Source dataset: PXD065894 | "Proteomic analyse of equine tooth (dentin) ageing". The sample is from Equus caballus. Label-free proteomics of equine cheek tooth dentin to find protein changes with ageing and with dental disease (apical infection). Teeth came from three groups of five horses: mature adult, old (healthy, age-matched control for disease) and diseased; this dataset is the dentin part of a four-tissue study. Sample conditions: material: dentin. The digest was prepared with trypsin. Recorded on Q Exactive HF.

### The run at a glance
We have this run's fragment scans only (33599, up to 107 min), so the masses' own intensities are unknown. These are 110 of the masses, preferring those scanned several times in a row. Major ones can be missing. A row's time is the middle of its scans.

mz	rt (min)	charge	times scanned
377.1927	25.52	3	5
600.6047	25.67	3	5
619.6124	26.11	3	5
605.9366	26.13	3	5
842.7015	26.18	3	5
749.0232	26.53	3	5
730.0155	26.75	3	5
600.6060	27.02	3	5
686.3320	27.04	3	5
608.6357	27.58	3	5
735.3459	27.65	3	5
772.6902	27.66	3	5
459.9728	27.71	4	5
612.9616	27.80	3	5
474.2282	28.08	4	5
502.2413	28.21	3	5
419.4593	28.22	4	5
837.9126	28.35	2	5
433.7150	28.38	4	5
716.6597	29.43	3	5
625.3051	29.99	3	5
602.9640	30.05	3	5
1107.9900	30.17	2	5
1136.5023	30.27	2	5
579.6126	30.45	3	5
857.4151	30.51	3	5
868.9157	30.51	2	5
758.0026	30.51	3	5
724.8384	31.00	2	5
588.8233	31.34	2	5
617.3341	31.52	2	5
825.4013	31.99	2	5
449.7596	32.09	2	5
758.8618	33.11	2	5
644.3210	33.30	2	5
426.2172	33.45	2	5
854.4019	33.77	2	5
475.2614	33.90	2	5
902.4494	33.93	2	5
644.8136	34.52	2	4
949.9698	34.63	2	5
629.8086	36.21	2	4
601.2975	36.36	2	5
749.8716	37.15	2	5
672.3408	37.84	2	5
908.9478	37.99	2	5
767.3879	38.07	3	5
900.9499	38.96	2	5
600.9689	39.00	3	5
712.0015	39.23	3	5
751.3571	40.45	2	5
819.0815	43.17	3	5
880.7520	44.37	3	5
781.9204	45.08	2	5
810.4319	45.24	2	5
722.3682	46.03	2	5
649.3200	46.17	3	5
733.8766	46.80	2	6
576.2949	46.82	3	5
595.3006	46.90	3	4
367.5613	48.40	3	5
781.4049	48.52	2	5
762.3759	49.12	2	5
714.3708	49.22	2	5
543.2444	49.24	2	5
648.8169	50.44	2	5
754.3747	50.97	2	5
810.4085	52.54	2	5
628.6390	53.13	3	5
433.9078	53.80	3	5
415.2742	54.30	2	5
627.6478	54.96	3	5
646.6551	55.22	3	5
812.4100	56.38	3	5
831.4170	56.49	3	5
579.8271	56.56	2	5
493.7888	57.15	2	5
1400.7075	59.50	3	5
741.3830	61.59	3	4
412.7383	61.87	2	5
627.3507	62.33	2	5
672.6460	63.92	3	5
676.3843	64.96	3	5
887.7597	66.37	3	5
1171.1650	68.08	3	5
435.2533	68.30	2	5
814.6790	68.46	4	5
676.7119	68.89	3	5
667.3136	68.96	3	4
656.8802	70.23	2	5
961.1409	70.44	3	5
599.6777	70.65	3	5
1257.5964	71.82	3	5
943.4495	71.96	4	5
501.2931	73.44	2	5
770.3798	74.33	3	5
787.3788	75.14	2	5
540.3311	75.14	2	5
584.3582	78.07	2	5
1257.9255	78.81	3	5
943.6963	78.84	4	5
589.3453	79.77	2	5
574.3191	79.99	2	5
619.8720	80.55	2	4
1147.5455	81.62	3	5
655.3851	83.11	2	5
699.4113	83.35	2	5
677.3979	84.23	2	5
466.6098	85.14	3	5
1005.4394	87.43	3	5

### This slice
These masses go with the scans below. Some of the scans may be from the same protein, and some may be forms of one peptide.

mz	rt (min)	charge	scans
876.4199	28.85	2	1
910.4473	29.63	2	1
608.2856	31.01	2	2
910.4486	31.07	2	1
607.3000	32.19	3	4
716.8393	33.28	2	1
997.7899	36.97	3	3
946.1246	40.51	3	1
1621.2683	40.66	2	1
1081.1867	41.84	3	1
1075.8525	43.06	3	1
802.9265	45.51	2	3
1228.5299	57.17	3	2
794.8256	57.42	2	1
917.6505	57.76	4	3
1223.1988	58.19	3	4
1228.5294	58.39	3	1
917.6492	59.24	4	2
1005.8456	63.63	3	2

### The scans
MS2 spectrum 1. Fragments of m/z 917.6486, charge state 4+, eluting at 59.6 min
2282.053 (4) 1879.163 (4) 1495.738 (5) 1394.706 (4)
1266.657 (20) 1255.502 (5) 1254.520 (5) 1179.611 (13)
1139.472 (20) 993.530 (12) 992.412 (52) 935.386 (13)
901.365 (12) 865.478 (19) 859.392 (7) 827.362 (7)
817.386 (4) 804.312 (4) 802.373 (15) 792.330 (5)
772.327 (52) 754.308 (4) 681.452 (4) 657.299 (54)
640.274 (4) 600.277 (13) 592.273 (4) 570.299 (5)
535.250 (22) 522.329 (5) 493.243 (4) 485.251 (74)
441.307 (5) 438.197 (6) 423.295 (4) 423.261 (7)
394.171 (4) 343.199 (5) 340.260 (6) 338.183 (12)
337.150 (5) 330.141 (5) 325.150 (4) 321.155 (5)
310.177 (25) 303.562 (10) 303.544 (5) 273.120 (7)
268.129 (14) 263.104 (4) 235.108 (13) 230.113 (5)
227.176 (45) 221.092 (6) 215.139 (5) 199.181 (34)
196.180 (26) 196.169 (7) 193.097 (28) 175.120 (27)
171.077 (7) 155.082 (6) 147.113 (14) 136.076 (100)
Fragment annotation:
- imm Y, 136.076
- y3, 485.251
- y5, 657.299
- y6, 772.327
- y8, 992.412
- internal GY-CO, 193.097
- y1, 175.120
- internal P(+15.99)GPP(+15.99)GP, 535.250
- y9, 1139.472
- internal P(+15.99)GP, 268.129
- internal DF-CO, 235.108
- y7, 935.386
- y4, 600.277
- y2, 338.183
- b10, 827.362
- b3, 273.120
- internal GP(+15.99), 171.077
- internal GY, 221.092
- internal GP, 155.082
- internal P(+15.99)GPP(+15.99)G, 438.197
- b4, 330.141
- y2-NH3, 321.155
- internal PPGPSG, 493.243
- internal DF, 263.104
- y5-NH3, 640.274
- internal GPP(+15.99)G, 325.150
Possible sequences:
- GSQGSQGPAGP(+15.99)P(+15.99)GPP(+15.99)GPP(+15.99)GPPGPSGGGYDFGYDGDFYR (very weak)
- GSQGSQGPAGP(+15.99)P(+15.99)GPP(+15.99)GPPGPP(+15.99)GPSGGGYDFGYDGDFYR (very weak)
- GSQGSQGPAGPP(+15.99)GP(+15.99)P(+15.99)GPP(+15.99)GPPGPSGGGYDFGYDGDFYR (very weak)
- GSQGSQGPAGPP(+15.99)GP(+15.99)P(+15.99)GPPGPP(+15.99)GPSGGGYDFGYDGDFYR (very weak)
Same sequence; the site is what is uncertain.
Source protein: Collagen type I alpha 2 chain (COL1A2, F6RTI8), if the peptide is right

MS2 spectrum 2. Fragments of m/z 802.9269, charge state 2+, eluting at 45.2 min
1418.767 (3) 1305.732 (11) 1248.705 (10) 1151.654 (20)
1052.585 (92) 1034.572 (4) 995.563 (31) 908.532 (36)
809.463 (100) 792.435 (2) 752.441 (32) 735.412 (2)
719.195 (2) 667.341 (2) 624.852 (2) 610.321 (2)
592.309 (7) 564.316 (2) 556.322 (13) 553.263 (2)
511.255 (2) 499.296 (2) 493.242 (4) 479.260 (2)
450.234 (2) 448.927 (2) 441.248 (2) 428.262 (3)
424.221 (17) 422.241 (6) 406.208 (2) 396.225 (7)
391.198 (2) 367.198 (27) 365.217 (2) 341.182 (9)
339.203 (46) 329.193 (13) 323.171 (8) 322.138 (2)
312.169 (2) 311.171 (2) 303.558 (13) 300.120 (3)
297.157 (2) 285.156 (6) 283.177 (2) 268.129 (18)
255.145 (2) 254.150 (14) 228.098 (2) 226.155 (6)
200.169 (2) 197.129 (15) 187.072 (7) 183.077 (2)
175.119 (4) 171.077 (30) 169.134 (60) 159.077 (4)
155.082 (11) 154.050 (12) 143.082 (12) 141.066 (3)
Fragment annotation:
- y9, 809.463
- y12, 1052.585
- internal PV-CO, 169.134
- y10, 908.532
- y8, 752.441
- y11, 995.563
- internal P(+15.99)G, 171.077
- internal P(+15.99)GPV, 367.198
- y13, 1151.654
- internal P(+15.99)GP, 268.129
- internal P(+15.99)GPVG, 424.221
- internal PV, 197.129
- internal GPV, 254.150
- y6, 556.322
- y3, 329.193
- internal P(+15.99)G-CO, 143.082
- internal GP, 155.082
- y15, 1305.732
- y14, 1248.705
- internal PVGS, 341.182
- b2, 187.072
- internal GAVG, 285.156
- y1, 175.119
- y12-H2O, 1034.572
- a2, 159.077
- y16, 1418.767
- y4, 428.262
- b3, 300.120
- y9-NH3, 792.435
- y5, 499.296
- y2-NH3, 255.145
- internal GPVG, 311.171
- y3-NH3, 312.169
- y14++, 624.852
- y8-NH3, 735.412
- internal P(+15.99)GPVGS, 511.255
- b6, 553.263
Possible sequences:
- GEP(+15.99)GPVGSVGPVGAVGPR (strong)
Source protein: Collagen type I alpha 2 chain (COL1A2, F6RTI8)

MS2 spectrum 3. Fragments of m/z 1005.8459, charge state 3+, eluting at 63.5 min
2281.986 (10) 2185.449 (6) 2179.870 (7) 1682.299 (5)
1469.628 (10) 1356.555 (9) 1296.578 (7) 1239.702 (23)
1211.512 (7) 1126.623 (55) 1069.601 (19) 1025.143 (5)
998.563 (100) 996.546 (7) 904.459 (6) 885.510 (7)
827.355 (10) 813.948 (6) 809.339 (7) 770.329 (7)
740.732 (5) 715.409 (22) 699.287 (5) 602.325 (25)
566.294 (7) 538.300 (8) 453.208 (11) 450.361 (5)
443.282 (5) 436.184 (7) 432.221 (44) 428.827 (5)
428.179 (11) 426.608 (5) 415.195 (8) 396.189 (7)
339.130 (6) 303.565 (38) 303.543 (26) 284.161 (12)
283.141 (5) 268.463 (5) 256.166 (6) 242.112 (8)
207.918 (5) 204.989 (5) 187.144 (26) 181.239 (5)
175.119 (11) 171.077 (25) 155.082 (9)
Fragment annotation:
- y10, 998.563
- y12, 1126.623
- y4, 432.221
- internal P(+15.99)G, 171.077
- y6, 602.325
- y13, 1239.702
- y7, 715.409
- y11, 1069.601
- internal P(+15.99)GI, 284.161
- b5, 428.179
- y1, 175.119
- internal P(+15.99)GPQG, 453.208
- b10, 827.355
- b2, 155.082
- y4-NH3, 415.195
- b3, 242.112
- b9, 770.329
- b14, 1211.512
- internal P(+15.99)GPQ, 396.189
- y9, 885.510
- b10-H2O, 809.339
- internal P(+15.99)GPQGL, 566.294
- b8, 699.287
- internal GPQ, 283.141
Possible sequences:
- GPSGEP(+15.99)GTAGP(+15.99)P(+15.99)GTP(+15.99)GPQGLLGAP(+15.99)GILGLP(+15.99)GSR (weak)
- GPSGEP(+15.99)GTAGPP(+15.99)GTP(+15.99)GP(+15.99)QGLLGAP(+15.99)GILGLP(+15.99)GSR (very weak)
Same sequence; the site is what is uncertain.
Source protein: Collagen type I alpha 2 chain (COL1A2, F6RTI8), if the peptide is right

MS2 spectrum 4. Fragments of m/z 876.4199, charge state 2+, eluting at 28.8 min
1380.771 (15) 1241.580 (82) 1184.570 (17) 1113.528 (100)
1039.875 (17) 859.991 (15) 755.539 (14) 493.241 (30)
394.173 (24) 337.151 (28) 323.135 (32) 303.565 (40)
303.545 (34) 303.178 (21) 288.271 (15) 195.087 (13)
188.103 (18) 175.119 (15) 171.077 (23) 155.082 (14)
Fragment annotation:
- y12, 1113.528
- y14, 1241.580
- b4-H2O, 323.135
- b6-H2O, 493.241
- b5-H2O, 394.173
- b2, 171.077
- y3, 303.178
- y13, 1184.570
- y1, 175.119
Possible sequences:
- GP(+15.99)P(+15.99)GAVGAP(+15.99)GVNGAP(+15.99)GEAGR (very weak)
Source protein: Collagen type I alpha 2 chain (COL1A2, F6RTI8), if the peptide is right

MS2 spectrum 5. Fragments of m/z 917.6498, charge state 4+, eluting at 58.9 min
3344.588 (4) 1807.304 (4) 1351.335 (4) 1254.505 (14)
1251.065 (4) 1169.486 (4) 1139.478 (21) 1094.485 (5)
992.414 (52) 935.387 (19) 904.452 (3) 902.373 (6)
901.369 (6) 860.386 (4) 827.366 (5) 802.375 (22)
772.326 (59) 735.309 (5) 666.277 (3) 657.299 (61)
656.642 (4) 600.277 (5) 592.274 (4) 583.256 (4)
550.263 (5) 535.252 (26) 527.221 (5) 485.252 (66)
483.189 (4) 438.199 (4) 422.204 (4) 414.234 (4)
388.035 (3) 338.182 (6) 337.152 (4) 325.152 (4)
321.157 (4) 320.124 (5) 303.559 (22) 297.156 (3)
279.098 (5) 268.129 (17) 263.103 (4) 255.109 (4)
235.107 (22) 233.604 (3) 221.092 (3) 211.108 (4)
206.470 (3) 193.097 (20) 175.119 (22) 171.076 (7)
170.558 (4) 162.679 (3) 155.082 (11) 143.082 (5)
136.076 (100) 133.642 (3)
Fragment annotation:
- imm Y, 136.076
- y3, 485.252
- y5, 657.299
- y6, 772.326
- y8, 992.414
- internal P(+15.99)GP(+15.99)PGP, 535.252
- y1, 175.119
- internal DF-CO, 235.107
- y9, 1139.478
- internal GY-CO, 193.097
- y7, 935.387
- internal GPP(+15.99), 268.129
- y10, 1254.505
- internal GP, 155.082
- internal P(+15.99)G, 171.076
- y2, 338.182
- b10, 827.366
- y4, 600.277
- b13, 1094.485
- internal P(+15.99)G-CO, 143.082
- internal YD, 279.098
- b6-H2O, 527.221
- internal DFG, 320.124
- internal DF, 263.103
- y2-NH3, 321.157
- internal GPP(+15.99)G, 325.152
- internal GYDF, 483.189
- internal P(+15.99)GP(+15.99)PG, 438.199
- b3-H2O, 255.109
- y4-NH3, 583.256
- internal PP(+15.99), 211.108
- internal GY, 221.092
Possible sequences:
- GSQGSQGPAGPP(+15.99)GP(+15.99)P(+15.99)GP(+15.99)PGPPGPSGGGYDFGYDGDFYR (very weak)
- GSQGSQGPAGP(+15.99)PGP(+15.99)P(+15.99)GPP(+15.99)GPPGPSGGGYDFGYDGDFYR (very weak)
- GSQGSQGPAGP(+15.99)PGP(+15.99)P(+15.99)GPPGPP(+15.99)GPSGGGYDFGYDGDFYR (very weak)
- GSQGSQGPAGP(+15.99)PGPP(+15.99)GP(+15.99)P(+15.99)GPPGPSGGGYDFGYDGDFYR (very weak)
Same sequence; the site is what is uncertain.
Source protein: Collagen type I alpha 2 chain (COL1A2, F6RTI8), if the peptide is right

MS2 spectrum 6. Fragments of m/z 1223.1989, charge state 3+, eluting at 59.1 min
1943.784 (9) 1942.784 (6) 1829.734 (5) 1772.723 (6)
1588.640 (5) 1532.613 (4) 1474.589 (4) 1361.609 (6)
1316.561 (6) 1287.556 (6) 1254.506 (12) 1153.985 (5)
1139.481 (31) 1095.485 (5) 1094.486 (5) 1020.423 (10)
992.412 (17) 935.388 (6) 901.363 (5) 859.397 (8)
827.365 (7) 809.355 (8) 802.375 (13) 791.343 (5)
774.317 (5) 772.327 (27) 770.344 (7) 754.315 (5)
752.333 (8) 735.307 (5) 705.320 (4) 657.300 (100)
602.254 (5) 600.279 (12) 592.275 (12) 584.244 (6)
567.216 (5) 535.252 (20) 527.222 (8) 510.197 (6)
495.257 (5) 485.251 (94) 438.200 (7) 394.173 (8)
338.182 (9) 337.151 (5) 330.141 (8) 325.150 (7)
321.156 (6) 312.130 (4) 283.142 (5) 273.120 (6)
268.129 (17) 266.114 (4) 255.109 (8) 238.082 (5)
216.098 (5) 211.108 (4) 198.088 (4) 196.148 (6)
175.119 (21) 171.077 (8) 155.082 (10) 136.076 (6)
Fragment annotation:
- y5, 657.300
- y3, 485.251
- y9, 1139.481
- y6, 772.327
- y1, 175.119
- internal P(+15.99)PGPP(+15.99)G, 535.252
- internal GP(+15.99)P, 268.129
- y8, 992.412
- y10, 1254.506
- y4, 600.279
- internal GP, 155.082
- y19++, 1020.423
- y2, 338.182
- y18 M+1, 1943.784
- b3-H2O, 255.109
- b10-H2O, 809.355
- internal GP(+15.99), 171.077
- b4, 330.141
- b9-H2O, 752.333
- b6-H2O, 527.222
- internal GP(+15.99)PG, 325.150
- b9, 770.344
- b10, 827.365
- internal P(+15.99)GP(+15.99)PG, 438.200
- y7, 935.388
- b7-H2O, 584.244
- y18, 1942.784
- y25++, 1287.556
- b3, 273.120
- y2-NH3, 321.156
- imm Y, 136.076
- b16, 1361.609
- y16, 1772.723
- y14, 1588.640
- internal QGP, 283.142
- internal SQ, 216.098
- y17, 1829.734
- b13 M+1, 1095.485
- b13, 1094.486
- y6-H2O, 754.315
- b7, 602.254
- y22++, 1153.985
- internal SQ-H2O, 198.088
- y12, 1474.589
- b4-H2O, 312.130
- internal P(+15.99)P, 211.108
Possible sequences:
- GSQGSQGPAGP(+15.99)PGPP(+15.99)GP(+15.99)PGPP(+15.99)GPSGGGYDFGYDGDFYR (very weak)
- GSQGSQGPAGPP(+15.99)GP(+15.99)PGP(+15.99)PGPP(+15.99)GPSGGGYDFGYDGDFYR (very weak)
- GSQGSQGPAGP(+15.99)PGP(+15.99)PGPP(+15.99)GPP(+15.99)GPSGGGYDFGYDGDFYR (very weak)
Same sequence; the site is what is uncertain.
Source protein: Collagen type I alpha 2 chain (COL1A2, F6RTI8), if the peptide is right

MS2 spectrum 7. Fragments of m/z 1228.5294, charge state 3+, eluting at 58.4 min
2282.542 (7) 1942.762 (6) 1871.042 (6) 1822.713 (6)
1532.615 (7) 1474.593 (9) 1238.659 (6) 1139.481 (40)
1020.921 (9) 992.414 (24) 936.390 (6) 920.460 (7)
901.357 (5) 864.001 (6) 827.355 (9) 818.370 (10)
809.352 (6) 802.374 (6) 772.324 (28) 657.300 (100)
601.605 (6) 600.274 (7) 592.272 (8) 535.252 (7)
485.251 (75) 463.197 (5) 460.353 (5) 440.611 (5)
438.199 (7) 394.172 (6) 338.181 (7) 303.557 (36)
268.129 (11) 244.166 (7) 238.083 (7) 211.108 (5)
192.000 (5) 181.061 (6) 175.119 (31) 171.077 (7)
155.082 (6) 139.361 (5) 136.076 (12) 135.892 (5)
Fragment annotation:
- y5, 657.300
- y3, 485.251
- y9, 1139.481
- y1, 175.119
- y6, 772.324
- y8, 992.414
- imm Y, 136.076
- internal GPP(+15.99), 268.129
- b10, 827.355
- y12, 1474.593
- internal P(+15.99)G, 171.077
- y4, 600.274
- y2, 338.181
- internal P(+15.99)GPP(+15.99)G, 438.199
- internal P(+15.99)GPP(+15.99)GP, 535.252
- b10-H2O, 809.352
- internal GP, 155.082
- y18, 1942.762
- internal PP(+15.99), 211.108
Possible sequences:
- GSQGSQGPAGPP(+15.99)GP(+15.99)P(+15.99)GPP(+15.99)GPP(+15.99)GPSGGGYDFGYDGDFYR (very weak)
- GSQGSQGPAGP(+15.99)P(+15.99)GPP(+15.99)GPP(+15.99)GPP(+15.99)GPSGGGYDFGYDGDFYR (very weak)
Same sequence; the site is what is uncertain.
Source protein: Collagen type I alpha 2 chain (COL1A2, F6RTI8), if the peptide is right

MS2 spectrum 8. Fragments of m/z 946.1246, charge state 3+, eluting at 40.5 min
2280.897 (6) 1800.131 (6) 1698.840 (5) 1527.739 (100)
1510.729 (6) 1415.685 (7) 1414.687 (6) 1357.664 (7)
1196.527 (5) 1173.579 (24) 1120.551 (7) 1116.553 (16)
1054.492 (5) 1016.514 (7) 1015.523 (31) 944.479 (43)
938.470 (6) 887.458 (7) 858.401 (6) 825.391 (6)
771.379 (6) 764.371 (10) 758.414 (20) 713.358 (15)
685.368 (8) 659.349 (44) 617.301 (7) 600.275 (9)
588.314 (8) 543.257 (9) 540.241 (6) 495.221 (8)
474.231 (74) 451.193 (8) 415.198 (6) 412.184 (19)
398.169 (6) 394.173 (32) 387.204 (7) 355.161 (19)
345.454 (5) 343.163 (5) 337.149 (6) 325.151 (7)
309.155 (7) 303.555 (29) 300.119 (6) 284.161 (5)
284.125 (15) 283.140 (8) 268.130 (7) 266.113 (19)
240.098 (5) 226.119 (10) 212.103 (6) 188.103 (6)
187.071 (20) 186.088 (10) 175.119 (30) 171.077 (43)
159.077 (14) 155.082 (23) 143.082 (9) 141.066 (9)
Fragment annotation:
- y16, 1527.739
- y4, 474.231
- y6, 659.349
- internal P(+15.99)G, 171.077
- y9, 944.479
- y10, 1015.523
- y1, 175.119
- y12, 1173.579
- internal GP, 155.082
- b2, 187.071
- y7, 758.414
- internal EQGP, 412.184
- internal P(+15.99)GP(+15.99)A, 355.161
- y11, 1116.553
- internal P(+15.99)GP(+15.99), 284.125
- a2, 159.077
- internal GPA, 226.119
- internal QG, 186.088
- y16++, 764.371
- internal PP(+15.99)GFQG, 600.275
- internal P(+15.99)G-CO, 143.082
- internal PP(+15.99)GFQ, 543.257
- b5-H2O, 451.193
- internal QGP, 283.140
- y8, 887.458
- y14, 1357.664
- internal GPP(+15.99), 268.130
- y23++, 1120.551
- y15 M+1, 1415.685
- internal GPP(+15.99)G, 325.151
- y16-NH3, 1510.729
- internal PP(+15.99)GF, 415.198
- internal P(+15.99)GE, 300.119
- y15, 1414.687
- b6, 540.241
- internal P(+15.99)AGT, 343.163
- b13, 1196.527
- internal GLP(+15.99), 284.161
Possible sequences:
- GEQGPAGPP(+15.99)GFQGLP(+15.99)GP(+15.99)AGTAGEVGKP(+15.99)GER (moderate)
Source protein: Collagen type I alpha 2 chain (COL1A2, F6RTI8), if the peptide is right

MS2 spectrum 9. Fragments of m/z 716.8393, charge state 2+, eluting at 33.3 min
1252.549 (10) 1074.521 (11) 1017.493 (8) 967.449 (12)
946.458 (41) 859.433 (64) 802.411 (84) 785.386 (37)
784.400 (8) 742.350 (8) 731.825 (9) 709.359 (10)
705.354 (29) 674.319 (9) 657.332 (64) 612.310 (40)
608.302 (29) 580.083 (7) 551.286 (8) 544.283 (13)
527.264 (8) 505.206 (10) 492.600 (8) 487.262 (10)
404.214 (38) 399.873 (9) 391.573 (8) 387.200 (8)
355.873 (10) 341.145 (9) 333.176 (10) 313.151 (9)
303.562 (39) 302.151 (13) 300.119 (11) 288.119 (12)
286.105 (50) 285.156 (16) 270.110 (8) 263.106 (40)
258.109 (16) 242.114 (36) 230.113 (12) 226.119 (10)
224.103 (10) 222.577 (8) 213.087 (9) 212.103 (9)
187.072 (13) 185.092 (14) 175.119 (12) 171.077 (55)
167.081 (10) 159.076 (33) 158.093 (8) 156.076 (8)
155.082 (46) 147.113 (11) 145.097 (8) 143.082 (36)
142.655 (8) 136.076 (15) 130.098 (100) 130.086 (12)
Fragment annotation:
- y8, 802.411
- y9, 859.433
- y10, 946.458
- y4, 404.214
- y8-NH3, 785.386
- internal SGP, 242.114
- y7, 705.354
- y6, 608.302
- b3, 258.109
- internal PGF, 302.151
- y1-NH3, 130.086
- internal GET, 288.119
- a3, 230.113
- y12, 1074.521
- y1, 147.113
- y3, 333.176
- internal SGP-H2O, 224.103
- internal ASGP, 313.151
- b4-H2O, 341.145
- y5, 551.286
- y8-H2O, 784.400
- internal GET-H2O, 270.110
- y11, 1017.493
- internal PPGFAG, 527.264
Possible sequences:
- AGETGASGPPGFAGEK (very strong)
Source protein: Collagen type I alpha 2 chain (COL1A2, F6RTI8)

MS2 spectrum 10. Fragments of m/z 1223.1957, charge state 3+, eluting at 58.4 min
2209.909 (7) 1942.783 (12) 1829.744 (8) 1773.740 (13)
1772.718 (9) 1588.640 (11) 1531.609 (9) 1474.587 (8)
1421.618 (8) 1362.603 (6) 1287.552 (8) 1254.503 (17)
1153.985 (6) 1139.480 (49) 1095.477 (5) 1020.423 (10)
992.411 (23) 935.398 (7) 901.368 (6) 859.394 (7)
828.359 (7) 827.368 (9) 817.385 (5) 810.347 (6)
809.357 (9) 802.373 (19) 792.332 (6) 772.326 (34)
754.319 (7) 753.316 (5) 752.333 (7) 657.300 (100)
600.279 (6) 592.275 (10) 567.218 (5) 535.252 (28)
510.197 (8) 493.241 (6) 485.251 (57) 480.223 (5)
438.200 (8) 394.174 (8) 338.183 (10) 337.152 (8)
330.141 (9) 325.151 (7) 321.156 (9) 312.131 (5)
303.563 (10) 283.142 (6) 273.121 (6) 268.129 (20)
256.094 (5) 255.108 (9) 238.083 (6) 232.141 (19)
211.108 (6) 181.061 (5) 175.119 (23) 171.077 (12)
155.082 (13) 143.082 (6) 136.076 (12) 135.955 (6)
Fragment annotation:
- y5, 657.300
- y3, 485.251
- y9, 1139.480
- y6, 772.326
- internal PP(+15.99)GPP(+15.99)G, 535.252
- y1, 175.119
- y8, 992.411
- internal GPP(+15.99), 268.129
- y10, 1254.503
- internal GP, 155.082
- imm Y, 136.076
- y18, 1942.783
- internal P(+15.99)G, 171.077
- y14, 1588.640
- y2, 338.183
- y19++, 1020.423
- y2-NH3, 321.156
- b10-H2O, 809.357
- y16, 1772.718
- b3-H2O, 255.108
- b10, 827.368
- b4, 330.141
- y13, 1531.609
- y25++, 1287.552
- y12, 1474.587
- y17, 1829.744
- internal P(+15.99)GPP(+15.99)G, 438.200
- internal GPP(+15.99)G, 325.151
- y6-H2O, 754.319
- y21, 2209.909
- y7, 935.398
- b9-H2O, 752.333
- internal PP(+15.99), 211.108
- internal QGP, 283.142
- b3, 273.121
- y22++, 1153.985
- internal PAGPP(+15.99)G, 493.241
- y4, 600.279
- b10-NH3, 810.347
- internal P(+15.99)G-CO, 143.082
- b4-H2O, 312.131
- b9-NH3, 753.316
- b3-NH3, 256.094
Possible sequences:
- GSQGSQGPAGPP(+15.99)GPP(+15.99)GPP(+15.99)GPP(+15.99)GPSGGGYDFGYDGDFYR (moderate)
Source protein: Collagen type I alpha 2 chain (COL1A2, F6RTI8), if the peptide is right

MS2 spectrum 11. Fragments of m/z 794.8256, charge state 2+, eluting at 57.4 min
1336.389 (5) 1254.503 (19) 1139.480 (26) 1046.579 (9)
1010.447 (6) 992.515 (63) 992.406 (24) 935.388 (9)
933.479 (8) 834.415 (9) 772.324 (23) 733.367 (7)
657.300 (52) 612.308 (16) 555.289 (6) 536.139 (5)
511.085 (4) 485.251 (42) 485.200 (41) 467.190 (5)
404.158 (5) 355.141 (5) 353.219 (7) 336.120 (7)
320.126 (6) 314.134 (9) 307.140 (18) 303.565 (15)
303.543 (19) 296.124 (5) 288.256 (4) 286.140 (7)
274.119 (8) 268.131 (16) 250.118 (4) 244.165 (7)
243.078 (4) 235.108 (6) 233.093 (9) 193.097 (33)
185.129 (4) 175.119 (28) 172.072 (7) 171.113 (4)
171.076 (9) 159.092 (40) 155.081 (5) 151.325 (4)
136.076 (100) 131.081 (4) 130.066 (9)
Fragment annotation:
- imm Y, 136.076
- y5, 657.300
- y3, 485.251
- y1, 175.119
- y9, 1139.480
- y8, 992.406
- y6, 772.324
- y10, 1254.503
- y7, 935.388
- internal GYD, 336.120
- b3, 172.072
- internal DFG, 320.126
Possible sequences:
- GGGYDFGYDGDFYR (very strong)
Source protein: Collagen type I alpha 2 chain (COL1A2, F6RTI8)

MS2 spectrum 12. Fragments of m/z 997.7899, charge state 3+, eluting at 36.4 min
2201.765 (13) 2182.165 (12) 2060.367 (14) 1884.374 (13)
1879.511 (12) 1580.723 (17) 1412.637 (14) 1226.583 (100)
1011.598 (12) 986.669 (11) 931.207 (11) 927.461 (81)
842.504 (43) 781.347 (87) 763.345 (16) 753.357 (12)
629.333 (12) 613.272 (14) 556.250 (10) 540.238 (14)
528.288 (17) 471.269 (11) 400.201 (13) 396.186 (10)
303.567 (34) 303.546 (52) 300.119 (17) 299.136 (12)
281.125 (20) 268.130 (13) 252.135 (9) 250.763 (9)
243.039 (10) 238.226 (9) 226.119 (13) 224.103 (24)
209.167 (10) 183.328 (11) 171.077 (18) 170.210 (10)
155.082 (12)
Fragment annotation:
- y13, 1226.583
- b10, 781.347
- y10, 927.461
- internal P(+15.99)G, 171.077
- internal GEP(+15.99), 300.119
- y17, 1580.723
- y6, 528.288
- b10-H2O, 763.345
- b7, 540.238
- y15, 1412.637
- internal GPA, 226.119
- b3, 268.130
- internal GP(+15.99)Q, 299.136
- y7, 629.333
- b2, 155.082
- y5, 471.269
- b5, 396.186
Possible sequences:
- GPP(+15.99)GASGAP(+15.99)GP(+15.99)QGFQGPAGEP(+15.99)GEP(+15.99)GQTGPAGAR (very weak)
Source protein: Collagen type I alpha 2 chain (COL1A2, F6RTI8), if the peptide is right

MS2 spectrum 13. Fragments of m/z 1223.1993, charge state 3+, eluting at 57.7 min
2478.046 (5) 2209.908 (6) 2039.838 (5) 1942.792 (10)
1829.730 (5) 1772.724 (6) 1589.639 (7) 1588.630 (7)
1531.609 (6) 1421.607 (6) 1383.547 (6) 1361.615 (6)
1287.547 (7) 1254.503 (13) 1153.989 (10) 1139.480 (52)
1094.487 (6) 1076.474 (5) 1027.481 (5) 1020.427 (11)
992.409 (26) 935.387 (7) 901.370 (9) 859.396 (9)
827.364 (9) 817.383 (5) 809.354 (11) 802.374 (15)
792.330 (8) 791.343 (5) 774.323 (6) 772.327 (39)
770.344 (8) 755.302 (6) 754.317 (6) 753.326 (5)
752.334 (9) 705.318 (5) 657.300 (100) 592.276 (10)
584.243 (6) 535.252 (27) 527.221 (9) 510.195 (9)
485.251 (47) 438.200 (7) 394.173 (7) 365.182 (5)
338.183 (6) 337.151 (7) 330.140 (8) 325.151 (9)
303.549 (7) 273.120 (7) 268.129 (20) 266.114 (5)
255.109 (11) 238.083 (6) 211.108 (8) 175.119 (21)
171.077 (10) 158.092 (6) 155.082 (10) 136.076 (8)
Compared with scan 11, this peptide measures about 2078.94 Da heavier. Recurring here: scan 11's y1, y3, y5, y6, y7, y8, y9 and y10.
Fragment annotation:
- y5, 657.300
- y9, 1139.480
- y3, 485.251
- y6, 772.327
- internal PP(+15.99)GPP(+15.99)G, 535.252
- y8, 992.409
- y1, 175.119
- internal GPP(+15.99), 268.129
- y10, 1254.503
- y19++, 1020.427
- b3-H2O, 255.109
- b10-H2O, 809.354
- y22++, 1153.989
- y18, 1942.792
- internal GP, 155.082
- internal P(+15.99)G, 171.077
- internal GPP(+15.99)G, 325.151
- b10, 827.364
- b6-H2O, 527.221
- b9-H2O, 752.334
- b4, 330.140
- imm Y, 136.076
- internal PP(+15.99), 211.108
- b9, 770.344
- b3, 273.120
- internal P(+15.99)GPP(+15.99)G, 438.200
- y14 M+1, 1589.639
- y7, 935.387
- y14, 1588.630
- y25++, 1287.547
- y6-NH3, 755.302
- b13, 1094.487
- y2, 338.183
- y6-H2O, 754.317
- y16, 1772.724
- y1-NH3, 158.092
- y13, 1531.609
- y21, 2209.908
- b7-H2O, 584.243
- b16, 1361.615
- internal PP(+15.99)GP, 365.182
- b13-H2O, 1076.474
- y19, 2039.838
- y17, 1829.730
Possible sequences:
- GSQGSQGPAGPP(+15.99)GPP(+15.99)GPP(+15.99)GPP(+15.99)GPSGGGYDFGYDGDFYR (moderate)
Source protein: Collagen type I alpha 2 chain (COL1A2, F6RTI8), if the peptide is right

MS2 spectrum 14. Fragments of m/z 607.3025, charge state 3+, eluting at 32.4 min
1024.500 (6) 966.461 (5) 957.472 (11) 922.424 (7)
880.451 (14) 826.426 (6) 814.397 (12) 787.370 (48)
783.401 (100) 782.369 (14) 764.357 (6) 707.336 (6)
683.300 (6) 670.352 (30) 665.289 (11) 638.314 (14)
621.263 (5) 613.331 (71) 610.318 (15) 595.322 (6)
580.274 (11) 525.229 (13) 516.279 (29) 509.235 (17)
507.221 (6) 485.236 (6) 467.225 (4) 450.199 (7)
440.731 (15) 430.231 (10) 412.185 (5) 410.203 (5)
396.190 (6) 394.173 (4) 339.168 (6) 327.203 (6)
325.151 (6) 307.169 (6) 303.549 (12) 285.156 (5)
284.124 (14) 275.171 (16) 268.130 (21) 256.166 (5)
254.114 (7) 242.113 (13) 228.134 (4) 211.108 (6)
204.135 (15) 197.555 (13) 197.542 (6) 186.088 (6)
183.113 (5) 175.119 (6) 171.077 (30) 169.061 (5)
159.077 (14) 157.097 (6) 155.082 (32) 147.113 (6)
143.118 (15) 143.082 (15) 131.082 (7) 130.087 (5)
Fragment annotation:
- y9, 783.401
- y7, 613.331
- internal GP, 155.082
- y8, 670.352
- internal GP(+15.99), 171.077
- y6, 516.279
- internal P(+15.99)GP, 268.130
- internal P(+15.99)GPP(+15.99)GA, 509.235
- y3, 275.171
- y2, 204.135
- internal AA, 143.082
- y10++, 440.731
- b2, 159.077
- y10, 880.451
- internal GP(+15.99)P(+15.99), 284.124
- internal P(+15.99)P(+15.99)GPSG, 525.229
- internal GPS, 242.113
- b8-H2O, 665.289
- b3-H2O, 254.114
- b11-H2O, 922.424
- a2, 131.082
- internal PP(+15.99)GA, 339.168
- b8, 683.300
- y7++, 307.169
- internal GPP(+15.99)G, 325.151
- internal PP(+15.99), 211.108
- y12, 1024.500
- y1, 147.113
- internal PP(+15.99)GAA, 410.203
- y1-NH3, 130.087
- internal P(+15.99)GPSG, 412.185
- internal PP(+15.99)-CO, 183.113
- internal PP(+15.99)GAAG, 467.225
Possible sequences:
- TGP(+15.99)P(+15.99)GPSGISGPP(+15.99)GPP(+15.99)GAAGK (weak)
- TGPP(+15.99)GP(+15.99)SGISGPP(+15.99)GPP(+15.99)GAAGK (very weak)
Same sequence; the site is what is uncertain.
Source protein: Collagen type I alpha 2 chain (COL1A2, F6RTI8), if the peptide is right

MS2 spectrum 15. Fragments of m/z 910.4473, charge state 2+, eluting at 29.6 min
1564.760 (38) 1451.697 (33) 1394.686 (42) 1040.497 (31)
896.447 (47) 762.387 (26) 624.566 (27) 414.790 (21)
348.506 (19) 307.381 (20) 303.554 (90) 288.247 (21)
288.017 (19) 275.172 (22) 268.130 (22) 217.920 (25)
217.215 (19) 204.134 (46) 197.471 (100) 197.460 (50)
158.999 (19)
Fragment annotation:
- y10, 896.447
- y2, 204.134
- y16, 1394.686
- y18, 1564.760
- y17, 1451.697
- y12, 1040.497
- b9-H2O, 762.387
- y3, 275.172
- internal GPP(+15.99), 268.130
Possible sequences:
- TGPP(+15.99)GPSGISGPP(+15.99)GP(+15.99)P(+15.99)GAAGK (very weak)
- TGPP(+15.99)GPSGISGP(+15.99)P(+15.99)GPP(+15.99)GAAGK (very weak)
Same sequence; the site is what is uncertain.
Source protein: Collagen type I alpha 2 chain (COL1A2, F6RTI8), if the peptide is right

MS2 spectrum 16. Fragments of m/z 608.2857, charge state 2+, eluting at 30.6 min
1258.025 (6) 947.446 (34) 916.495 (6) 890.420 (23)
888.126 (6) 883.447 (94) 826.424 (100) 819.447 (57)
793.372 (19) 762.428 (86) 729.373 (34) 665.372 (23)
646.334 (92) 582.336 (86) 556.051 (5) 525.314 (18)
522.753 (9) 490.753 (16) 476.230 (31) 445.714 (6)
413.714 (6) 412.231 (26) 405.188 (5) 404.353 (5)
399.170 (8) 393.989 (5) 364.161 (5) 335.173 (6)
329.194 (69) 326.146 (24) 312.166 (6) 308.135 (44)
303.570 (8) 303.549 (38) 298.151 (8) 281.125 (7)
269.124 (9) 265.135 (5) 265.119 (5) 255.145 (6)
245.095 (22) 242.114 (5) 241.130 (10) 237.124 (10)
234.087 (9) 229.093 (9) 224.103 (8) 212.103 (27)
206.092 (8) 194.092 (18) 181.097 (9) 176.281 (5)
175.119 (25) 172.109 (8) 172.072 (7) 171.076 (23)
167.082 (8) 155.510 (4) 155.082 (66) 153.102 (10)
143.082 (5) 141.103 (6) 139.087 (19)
Fragment annotation:
- y8-CH4SO, 826.424
- y9-CH4SO, 883.447
- y6, 646.334
- y6-CH4SO, 582.336
- y3, 329.194
- b5-H2O, 308.135
- y7-CH4SO, 729.373
- y9, 947.446
- y4, 476.230
- internal GGP, 212.103
- y4-CH4SO, 412.231
- y1, 175.119
- b5, 326.146
- y8, 890.420
- y7, 793.372
- y5-CH4SO, 525.314
- y10-CH4SO++, 490.753
- a4, 241.130
- b4, 269.124
- y10++, 522.753
- internal PGPM(+15.99), 399.170
- a5, 298.151
- b3, 172.072
- y8++, 445.714
- y8-CH4SO++, 413.714
- y2-NH3, 255.145
- y3-NH3, 312.166
- b6-H2O, 405.188
Possible sequences:
- GGGPGPM(+15.99)GLM(+15.99)GPR (very strong)
Source protein: Collagen type I alpha 2 chain (COL1A2, F6RTI8)

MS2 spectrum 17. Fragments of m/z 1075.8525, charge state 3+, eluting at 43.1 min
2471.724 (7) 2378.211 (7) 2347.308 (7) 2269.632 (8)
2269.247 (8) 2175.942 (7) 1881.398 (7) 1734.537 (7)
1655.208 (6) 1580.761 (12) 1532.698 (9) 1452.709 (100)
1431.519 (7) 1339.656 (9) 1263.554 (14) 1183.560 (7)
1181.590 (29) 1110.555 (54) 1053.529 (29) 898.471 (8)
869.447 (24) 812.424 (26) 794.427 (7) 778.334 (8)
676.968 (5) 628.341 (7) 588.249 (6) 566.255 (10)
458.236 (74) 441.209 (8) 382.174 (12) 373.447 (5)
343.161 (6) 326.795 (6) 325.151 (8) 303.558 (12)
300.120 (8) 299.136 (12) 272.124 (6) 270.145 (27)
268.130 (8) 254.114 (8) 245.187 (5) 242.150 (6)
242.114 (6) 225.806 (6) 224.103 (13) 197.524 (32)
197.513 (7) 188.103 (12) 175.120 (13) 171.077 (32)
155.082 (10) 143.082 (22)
Fragment annotation:
- y16, 1452.709
- y4, 458.236
- y12, 1110.555
- internal P(+15.99)G, 171.077
- y13, 1181.590
- y11, 1053.529
- internal P(+15.99)GV, 270.145
- y8, 812.424
- y9, 869.447
- internal P(+15.99)G-CO, 143.082
- b14, 1263.554
- b3-H2O, 224.103
- y1, 175.120
- b4, 299.136
- y18, 1580.761
- b2, 155.082
- b7, 566.255
- b17, 1532.698
- y15, 1339.656
- internal P(+15.99)GT-H2O, 254.114
- internal GEP(+15.99), 300.120
- internal GPP(+15.99), 268.130
- b9, 778.334
- y4-NH3, 441.209
- internal GPP(+15.99)G, 325.151
- y6, 628.341
- internal LGA, 242.150
- internal AP(+15.99)GT, 343.161
- internal P(+15.99)GT, 272.124
- b3, 242.114
Possible sequences:
- GPSGPP(+15.99)GPDGNKGEP(+15.99)GVLGAP(+15.99)GTAGPSGPSGLPGER (moderate)
Source protein: Collagen type I alpha 2 chain (COL1A2, F6RTI8), if the peptide is right

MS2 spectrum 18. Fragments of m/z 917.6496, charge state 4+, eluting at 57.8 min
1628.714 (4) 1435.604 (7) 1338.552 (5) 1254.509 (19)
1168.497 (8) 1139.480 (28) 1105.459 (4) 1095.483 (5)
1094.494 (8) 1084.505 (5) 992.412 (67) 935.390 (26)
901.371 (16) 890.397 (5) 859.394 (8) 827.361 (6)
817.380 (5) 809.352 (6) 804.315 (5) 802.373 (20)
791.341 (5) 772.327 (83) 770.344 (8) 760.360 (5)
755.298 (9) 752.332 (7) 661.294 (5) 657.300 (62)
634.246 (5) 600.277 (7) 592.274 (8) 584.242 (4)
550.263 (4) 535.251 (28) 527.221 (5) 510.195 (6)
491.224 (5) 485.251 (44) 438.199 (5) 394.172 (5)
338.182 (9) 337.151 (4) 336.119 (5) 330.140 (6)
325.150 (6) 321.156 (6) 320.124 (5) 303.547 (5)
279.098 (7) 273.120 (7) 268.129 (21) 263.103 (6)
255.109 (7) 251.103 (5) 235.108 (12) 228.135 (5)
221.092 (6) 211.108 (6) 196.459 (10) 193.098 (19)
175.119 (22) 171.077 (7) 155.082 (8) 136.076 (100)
Fragment annotation:
- imm Y, 136.076
- y6, 772.327
- y8, 992.412
- y5, 657.300
- y3, 485.251
- y9, 1139.480
- internal PP(+15.99)GP(+15.99)PG, 535.251
- y7, 935.390
- y1, 175.119
- internal GPP(+15.99), 268.129
- y10, 1254.509
- internal GY-CO, 193.098
- internal DF-CO, 235.108
- y2, 338.182
- y6-NH3, 755.298
- b13, 1094.494
- internal GP, 155.082
- b9, 770.344
- internal P(+15.99)G, 171.077
- internal YD, 279.098
- y4, 600.277
- b3, 273.120
- b9-H2O, 752.332
- b3-H2O, 255.109
- y2-NH3, 321.156
- internal GY, 221.092
- b10, 827.361
- b10-H2O, 809.352
- internal DF, 263.103
- internal PP(+15.99), 211.108
- b4, 330.140
- internal GPP(+15.99)G, 325.150
- internal P(+15.99)GP(+15.99)PG, 438.199
- internal GYD, 336.119
- internal DFG, 320.124
- b6-H2O, 527.221
- internal YD-CO, 251.103
- b7-H2O, 584.242
- y21++, 1105.459
Possible sequences:
- GSQGSQGPAGPP(+15.99)GP(+15.99)PGPP(+15.99)GPP(+15.99)GPSGGGYDFGYDGDFYR (very weak)
- GSQGSQGPAGP(+15.99)PGPP(+15.99)GPP(+15.99)GPP(+15.99)GPSGGGYDFGYDGDFYR (very weak)
Same sequence; the site is what is uncertain.
Source protein: Collagen type I alpha 2 chain (COL1A2, F6RTI8), if the peptide is right

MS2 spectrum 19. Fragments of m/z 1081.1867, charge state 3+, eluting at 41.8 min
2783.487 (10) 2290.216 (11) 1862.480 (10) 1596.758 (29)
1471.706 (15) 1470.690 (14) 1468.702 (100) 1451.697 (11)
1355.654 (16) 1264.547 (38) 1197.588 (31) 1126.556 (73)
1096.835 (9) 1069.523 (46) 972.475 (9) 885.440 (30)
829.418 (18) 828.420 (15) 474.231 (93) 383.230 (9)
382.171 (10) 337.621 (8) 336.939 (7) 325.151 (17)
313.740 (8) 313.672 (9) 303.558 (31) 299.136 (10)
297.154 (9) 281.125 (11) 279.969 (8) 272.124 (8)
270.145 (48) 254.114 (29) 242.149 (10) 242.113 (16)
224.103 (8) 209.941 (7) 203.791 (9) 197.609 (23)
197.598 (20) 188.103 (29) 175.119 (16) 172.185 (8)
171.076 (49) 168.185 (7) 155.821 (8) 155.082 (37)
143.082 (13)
Fragment annotation:
- y16, 1468.702
- y4, 474.231
- y12, 1126.556
- internal P(+15.99)G, 171.076
- internal P(+15.99)GV, 270.145
- y11, 1069.523
- b2, 155.082
- y13, 1197.588
- y9, 885.440
- internal P(+15.99)GT-H2O, 254.114
- y18, 1596.758
- internal GPP(+15.99)G, 325.151
- y15, 1355.654
- y1, 175.119
- b3, 242.113
- y8, 828.420
- internal P(+15.99)G-CO, 143.082
- b4-H2O, 281.125
- internal LGA, 242.149
- b4, 299.136
- internal P(+15.99)GVL, 383.230
- y10, 972.475
- internal P(+15.99)GT, 272.124
- b3-H2O, 224.103
Possible sequences:
- GPSGPP(+15.99)GPDGNKGEP(+15.99)GVLGAP(+15.99)GTAGPSGPSGLP(+15.99)GER (very weak)
Source protein: Collagen type I alpha 2 chain (COL1A2, F6RTI8), if the peptide is right

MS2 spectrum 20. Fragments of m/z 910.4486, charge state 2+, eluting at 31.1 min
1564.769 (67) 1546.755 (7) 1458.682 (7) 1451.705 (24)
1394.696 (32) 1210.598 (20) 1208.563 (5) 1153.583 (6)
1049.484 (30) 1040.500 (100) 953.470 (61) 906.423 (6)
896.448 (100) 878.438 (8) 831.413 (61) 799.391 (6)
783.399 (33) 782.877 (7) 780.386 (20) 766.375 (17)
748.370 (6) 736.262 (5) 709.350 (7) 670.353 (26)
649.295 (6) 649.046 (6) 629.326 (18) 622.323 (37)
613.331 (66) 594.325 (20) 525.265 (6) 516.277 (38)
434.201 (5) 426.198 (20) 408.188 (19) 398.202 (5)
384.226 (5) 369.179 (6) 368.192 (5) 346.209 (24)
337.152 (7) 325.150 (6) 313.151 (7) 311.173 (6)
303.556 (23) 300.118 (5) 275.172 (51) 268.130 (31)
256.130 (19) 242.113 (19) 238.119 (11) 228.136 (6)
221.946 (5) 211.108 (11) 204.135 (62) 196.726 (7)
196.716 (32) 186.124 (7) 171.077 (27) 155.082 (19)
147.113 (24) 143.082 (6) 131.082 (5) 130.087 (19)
Fragment annotation:
- y12, 1040.500
- y10, 896.448
- y18, 1564.769
- y7, 613.331
- y2, 204.135
- y11, 953.470
- y19++, 831.413
- y3, 275.172
- y6, 516.277
- y9, 783.399
- y16, 1394.696
- internal GPP(+15.99), 268.130
- internal P(+15.99)G, 171.077
- y8, 670.353
- y1, 147.113
- y17, 1451.705
- y4, 346.209
- y14, 1210.598
- b5, 426.198
- b9, 780.386
- b5-H2O, 408.188
- b3, 256.130
- internal GP, 155.082
- y1-NH3, 130.087
- internal GPS, 242.113
- y9-NH3, 766.375
- internal PP(+15.99), 211.108
- b3-H2O, 238.119
- y18++, 782.877
- y18-H2O, 1546.755
- internal P(+15.99)GAA, 313.151
- y2-H2O, 186.124
- b8-H2O, 649.295
- internal P(+15.99)GPSGI, 525.265
- b11-H2O, 906.423
- internal GPP(+15.99)G, 325.150
- b4, 369.179
- y13, 1153.583
- internal AA, 143.082
- a3, 228.136
- a2, 131.082
- a5, 398.202
Possible sequences:
- TGPP(+15.99)GPSGISGP(+15.99)P(+15.99)GPP(+15.99)GAAGK (moderate)
Source protein: Collagen type I alpha 2 chain (COL1A2, F6RTI8), if the peptide is right

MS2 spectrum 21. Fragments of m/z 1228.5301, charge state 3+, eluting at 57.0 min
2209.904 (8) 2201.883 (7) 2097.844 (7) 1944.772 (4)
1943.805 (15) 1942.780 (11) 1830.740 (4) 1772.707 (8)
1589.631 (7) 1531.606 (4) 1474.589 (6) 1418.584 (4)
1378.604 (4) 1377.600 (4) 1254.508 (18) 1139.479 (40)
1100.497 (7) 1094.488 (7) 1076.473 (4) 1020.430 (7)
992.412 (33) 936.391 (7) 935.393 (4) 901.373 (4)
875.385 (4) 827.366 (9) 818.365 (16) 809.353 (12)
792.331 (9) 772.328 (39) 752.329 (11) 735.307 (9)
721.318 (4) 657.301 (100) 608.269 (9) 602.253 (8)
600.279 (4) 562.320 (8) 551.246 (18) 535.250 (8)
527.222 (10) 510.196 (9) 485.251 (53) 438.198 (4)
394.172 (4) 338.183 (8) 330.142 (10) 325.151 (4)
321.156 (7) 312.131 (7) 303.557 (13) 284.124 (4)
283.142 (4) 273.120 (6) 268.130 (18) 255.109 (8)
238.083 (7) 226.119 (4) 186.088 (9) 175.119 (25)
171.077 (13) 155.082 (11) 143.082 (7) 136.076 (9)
Against scan 11, this peptide measures about 2094.93 Da heavier. The peaks in common include that scan's y1, y3, y5, y6, y7, y8, y9 and y10.
Fragment annotation:
- y5, 657.301
- y3, 485.251
- y9, 1139.479
- y6, 772.328
- y8, 992.412
- y1, 175.119
- internal GPP(+15.99), 268.130
- y10, 1254.508
- internal PP(+15.99)GP(+15.99)P(+15.99)G, 551.246
- internal P(+15.99)G, 171.077
- b10-H2O, 809.353
- internal GP, 155.082
- b9-H2O, 752.329
- y18, 1942.780
- b4, 330.142
- b6-H2O, 527.222
- imm Y, 136.076
- b10, 827.366
- internal QG, 186.088
- b7, 602.253
- internal P(+15.99)GPP(+15.99)GP, 535.250
- y16, 1772.707
- y2, 338.183
- b3-H2O, 255.109
- y21, 2209.904
- b4-H2O, 312.131
- y2-NH3, 321.156
- b13, 1094.488
- y19++, 1020.430
- internal P(+15.99)G-CO, 143.082
- b3, 273.120
- y12, 1474.589
- internal GPA, 226.119
- b13-H2O, 1076.473
- y7, 935.393
- internal GPP(+15.99)G, 325.151
- y4, 600.279
- internal P(+15.99)GPP(+15.99)G, 438.198
- internal QGP, 283.142
- internal P(+15.99)GP(+15.99), 284.124
- b16 M+1, 1378.604
- y13, 1531.606
- b16, 1377.600
Possible sequences:
- GSQGSQGPAGPP(+15.99)GP(+15.99)P(+15.99)GPP(+15.99)GPP(+15.99)GPSGGGYDFGYDGDFYR (moderate)
Source protein: Collagen type I alpha 2 chain (COL1A2, F6RTI8), if the peptide is right

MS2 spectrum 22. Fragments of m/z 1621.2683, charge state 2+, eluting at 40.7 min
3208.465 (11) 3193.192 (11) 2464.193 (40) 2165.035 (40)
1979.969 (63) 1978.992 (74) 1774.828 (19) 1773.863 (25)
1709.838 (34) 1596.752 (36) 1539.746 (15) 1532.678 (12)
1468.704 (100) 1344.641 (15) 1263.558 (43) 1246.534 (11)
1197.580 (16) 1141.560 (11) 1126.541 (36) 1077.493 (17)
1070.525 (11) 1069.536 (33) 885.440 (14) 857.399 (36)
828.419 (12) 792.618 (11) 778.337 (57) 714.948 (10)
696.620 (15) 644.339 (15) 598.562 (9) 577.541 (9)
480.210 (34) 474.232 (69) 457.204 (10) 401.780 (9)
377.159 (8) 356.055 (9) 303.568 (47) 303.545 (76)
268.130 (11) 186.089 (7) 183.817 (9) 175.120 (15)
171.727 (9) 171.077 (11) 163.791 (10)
Fragment annotation:
- y16, 1468.704
- y22, 1978.992
- y4, 474.232
- b9, 778.337
- b14, 1263.558
- y24, 2165.035
- y27, 2464.193
- y12, 1126.541
- y18, 1596.752
- internal PP(+15.99)GPD, 480.210
- y19, 1709.838
- y11, 1069.536
- b20, 1773.863
- b12, 1077.493
- y13, 1197.580
- y17, 1539.746
- y6, 644.339
- y1, 175.120
- y9, 885.440
- y8, 828.419
- b17, 1532.678
- internal P(+15.99)G, 171.077
- internal GPP(+15.99), 268.130
- b14-NH3, 1246.534
- y4-NH3, 457.204
Possible sequences:
- GPSGPP(+15.99)GPDGNKGEP(+15.99)GVLGAP(+15.99)GTAGPSGPSGLP(+15.99)GER (very weak)
Source protein: Collagen type I alpha 2 chain (COL1A2, F6RTI8), if the peptide is right

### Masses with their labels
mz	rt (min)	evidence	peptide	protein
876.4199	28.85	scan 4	GP(+15.99)P(+15.99)GAVGAP(+15.99)GVNGAP(+15.99)GEAGR (only a guess)	COL1A2, if the peptide is right
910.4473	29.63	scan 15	TGPP(+15.99)GPSGISGPP(+15.99)GP(+15.99)P(+15.99)GAAGK (only a guess)	COL1A2, if the peptide is right
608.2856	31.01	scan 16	GGGPGPM(+15.99)GLM(+15.99)GPR	COL1A2
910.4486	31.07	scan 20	TGPP(+15.99)GPSGISGP(+15.99)P(+15.99)GPP(+15.99)GAAGK (uncertain)	COL1A2, if the peptide is right
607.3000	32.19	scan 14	TGP(+15.99)P(+15.99)GPSGISGPP(+15.99)GPP(+15.99)GAAGK (uncertain)	COL1A2, if the peptide is right
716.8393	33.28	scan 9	AGETGASGPPGFAGEK	COL1A2
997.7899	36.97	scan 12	GPP(+15.99)GASGAP(+15.99)GP(+15.99)QGFQGPAGEP(+15.99)GEP(+15.99)GQTGPAGAR (only a guess)	COL1A2, if the peptide is right
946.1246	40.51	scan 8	GEQGPAGPP(+15.99)GFQGLP(+15.99)GP(+15.99)AGTAGEVGKP(+15.99)GER (uncertain)	COL1A2, if the peptide is right
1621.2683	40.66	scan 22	GPSGPP(+15.99)GPDGNKGEP(+15.99)GVLGAP(+15.99)GTAGPSGPSGLP(+15.99)GER (only a guess)	COL1A2, if the peptide is right
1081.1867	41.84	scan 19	GPSGPP(+15.99)GPDGNKGEP(+15.99)GVLGAP(+15.99)GTAGPSGPSGLP(+15.99)GER (only a guess)	COL1A2, if the peptide is right
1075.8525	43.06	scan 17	GPSGPP(+15.99)GPDGNKGEP(+15.99)GVLGAP(+15.99)GTAGPSGPSGLPGER (uncertain)	COL1A2, if the peptide is right
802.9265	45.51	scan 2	GEP(+15.99)GPVGSVGPVGAVGPR	COL1A2
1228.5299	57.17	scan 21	GSQGSQGPAGPP(+15.99)GP(+15.99)P(+15.99)GPP(+15.99)GPP(+15.99)GPSGGGYDFGYDGDFYR (uncertain)	COL1A2, if the peptide is right
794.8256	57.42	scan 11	GGGYDFGYDGDFYR	COL1A2
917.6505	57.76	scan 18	GSQGSQGPAGPP(+15.99)GP(+15.99)PGPP(+15.99)GPP(+15.99)GPSGGGYDFGYDGDFYR (only a guess)	COL1A2, if the peptide is right
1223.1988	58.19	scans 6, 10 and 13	GSQGSQGPAGPP(+15.99)GPP(+15.99)GPP(+15.99)GPP(+15.99)GPSGGGYDFGYDGDFYR (uncertain)	COL1A2, if the peptide is right
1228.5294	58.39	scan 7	GSQGSQGPAGPP(+15.99)GP(+15.99)P(+15.99)GPP(+15.99)GPP(+15.99)GPSGGGYDFGYDGDFYR (only a guess)	COL1A2, if the peptide is right
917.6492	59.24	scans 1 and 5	GSQGSQGPAGP(+15.99)P(+15.99)GPP(+15.99)GPP(+15.99)GPPGPSGGGYDFGYDGDFYR (only a guess)	COL1A2, if the peptide is right
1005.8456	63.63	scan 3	GPSGEP(+15.99)GTAGP(+15.99)P(+15.99)GTP(+15.99)GPQGLLGAP(+15.99)GILGLP(+15.99)GSR (uncertain)	COL1A2, if the peptide is right

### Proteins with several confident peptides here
- Scans 2, 9, 11 and 16: 4 peptides of Collagen type I alpha 2 chain (COL1A2, F6RTI8). These scans cover residues 85-97, 829-844, 977-994 and 1103-1116 of its 1364 residues. Scans 1, 3, 4, 5, 6, 7, 8, 10, 12, 13, 14, 15, 17, 18, 19, 20, 21 and 22 may belong here too.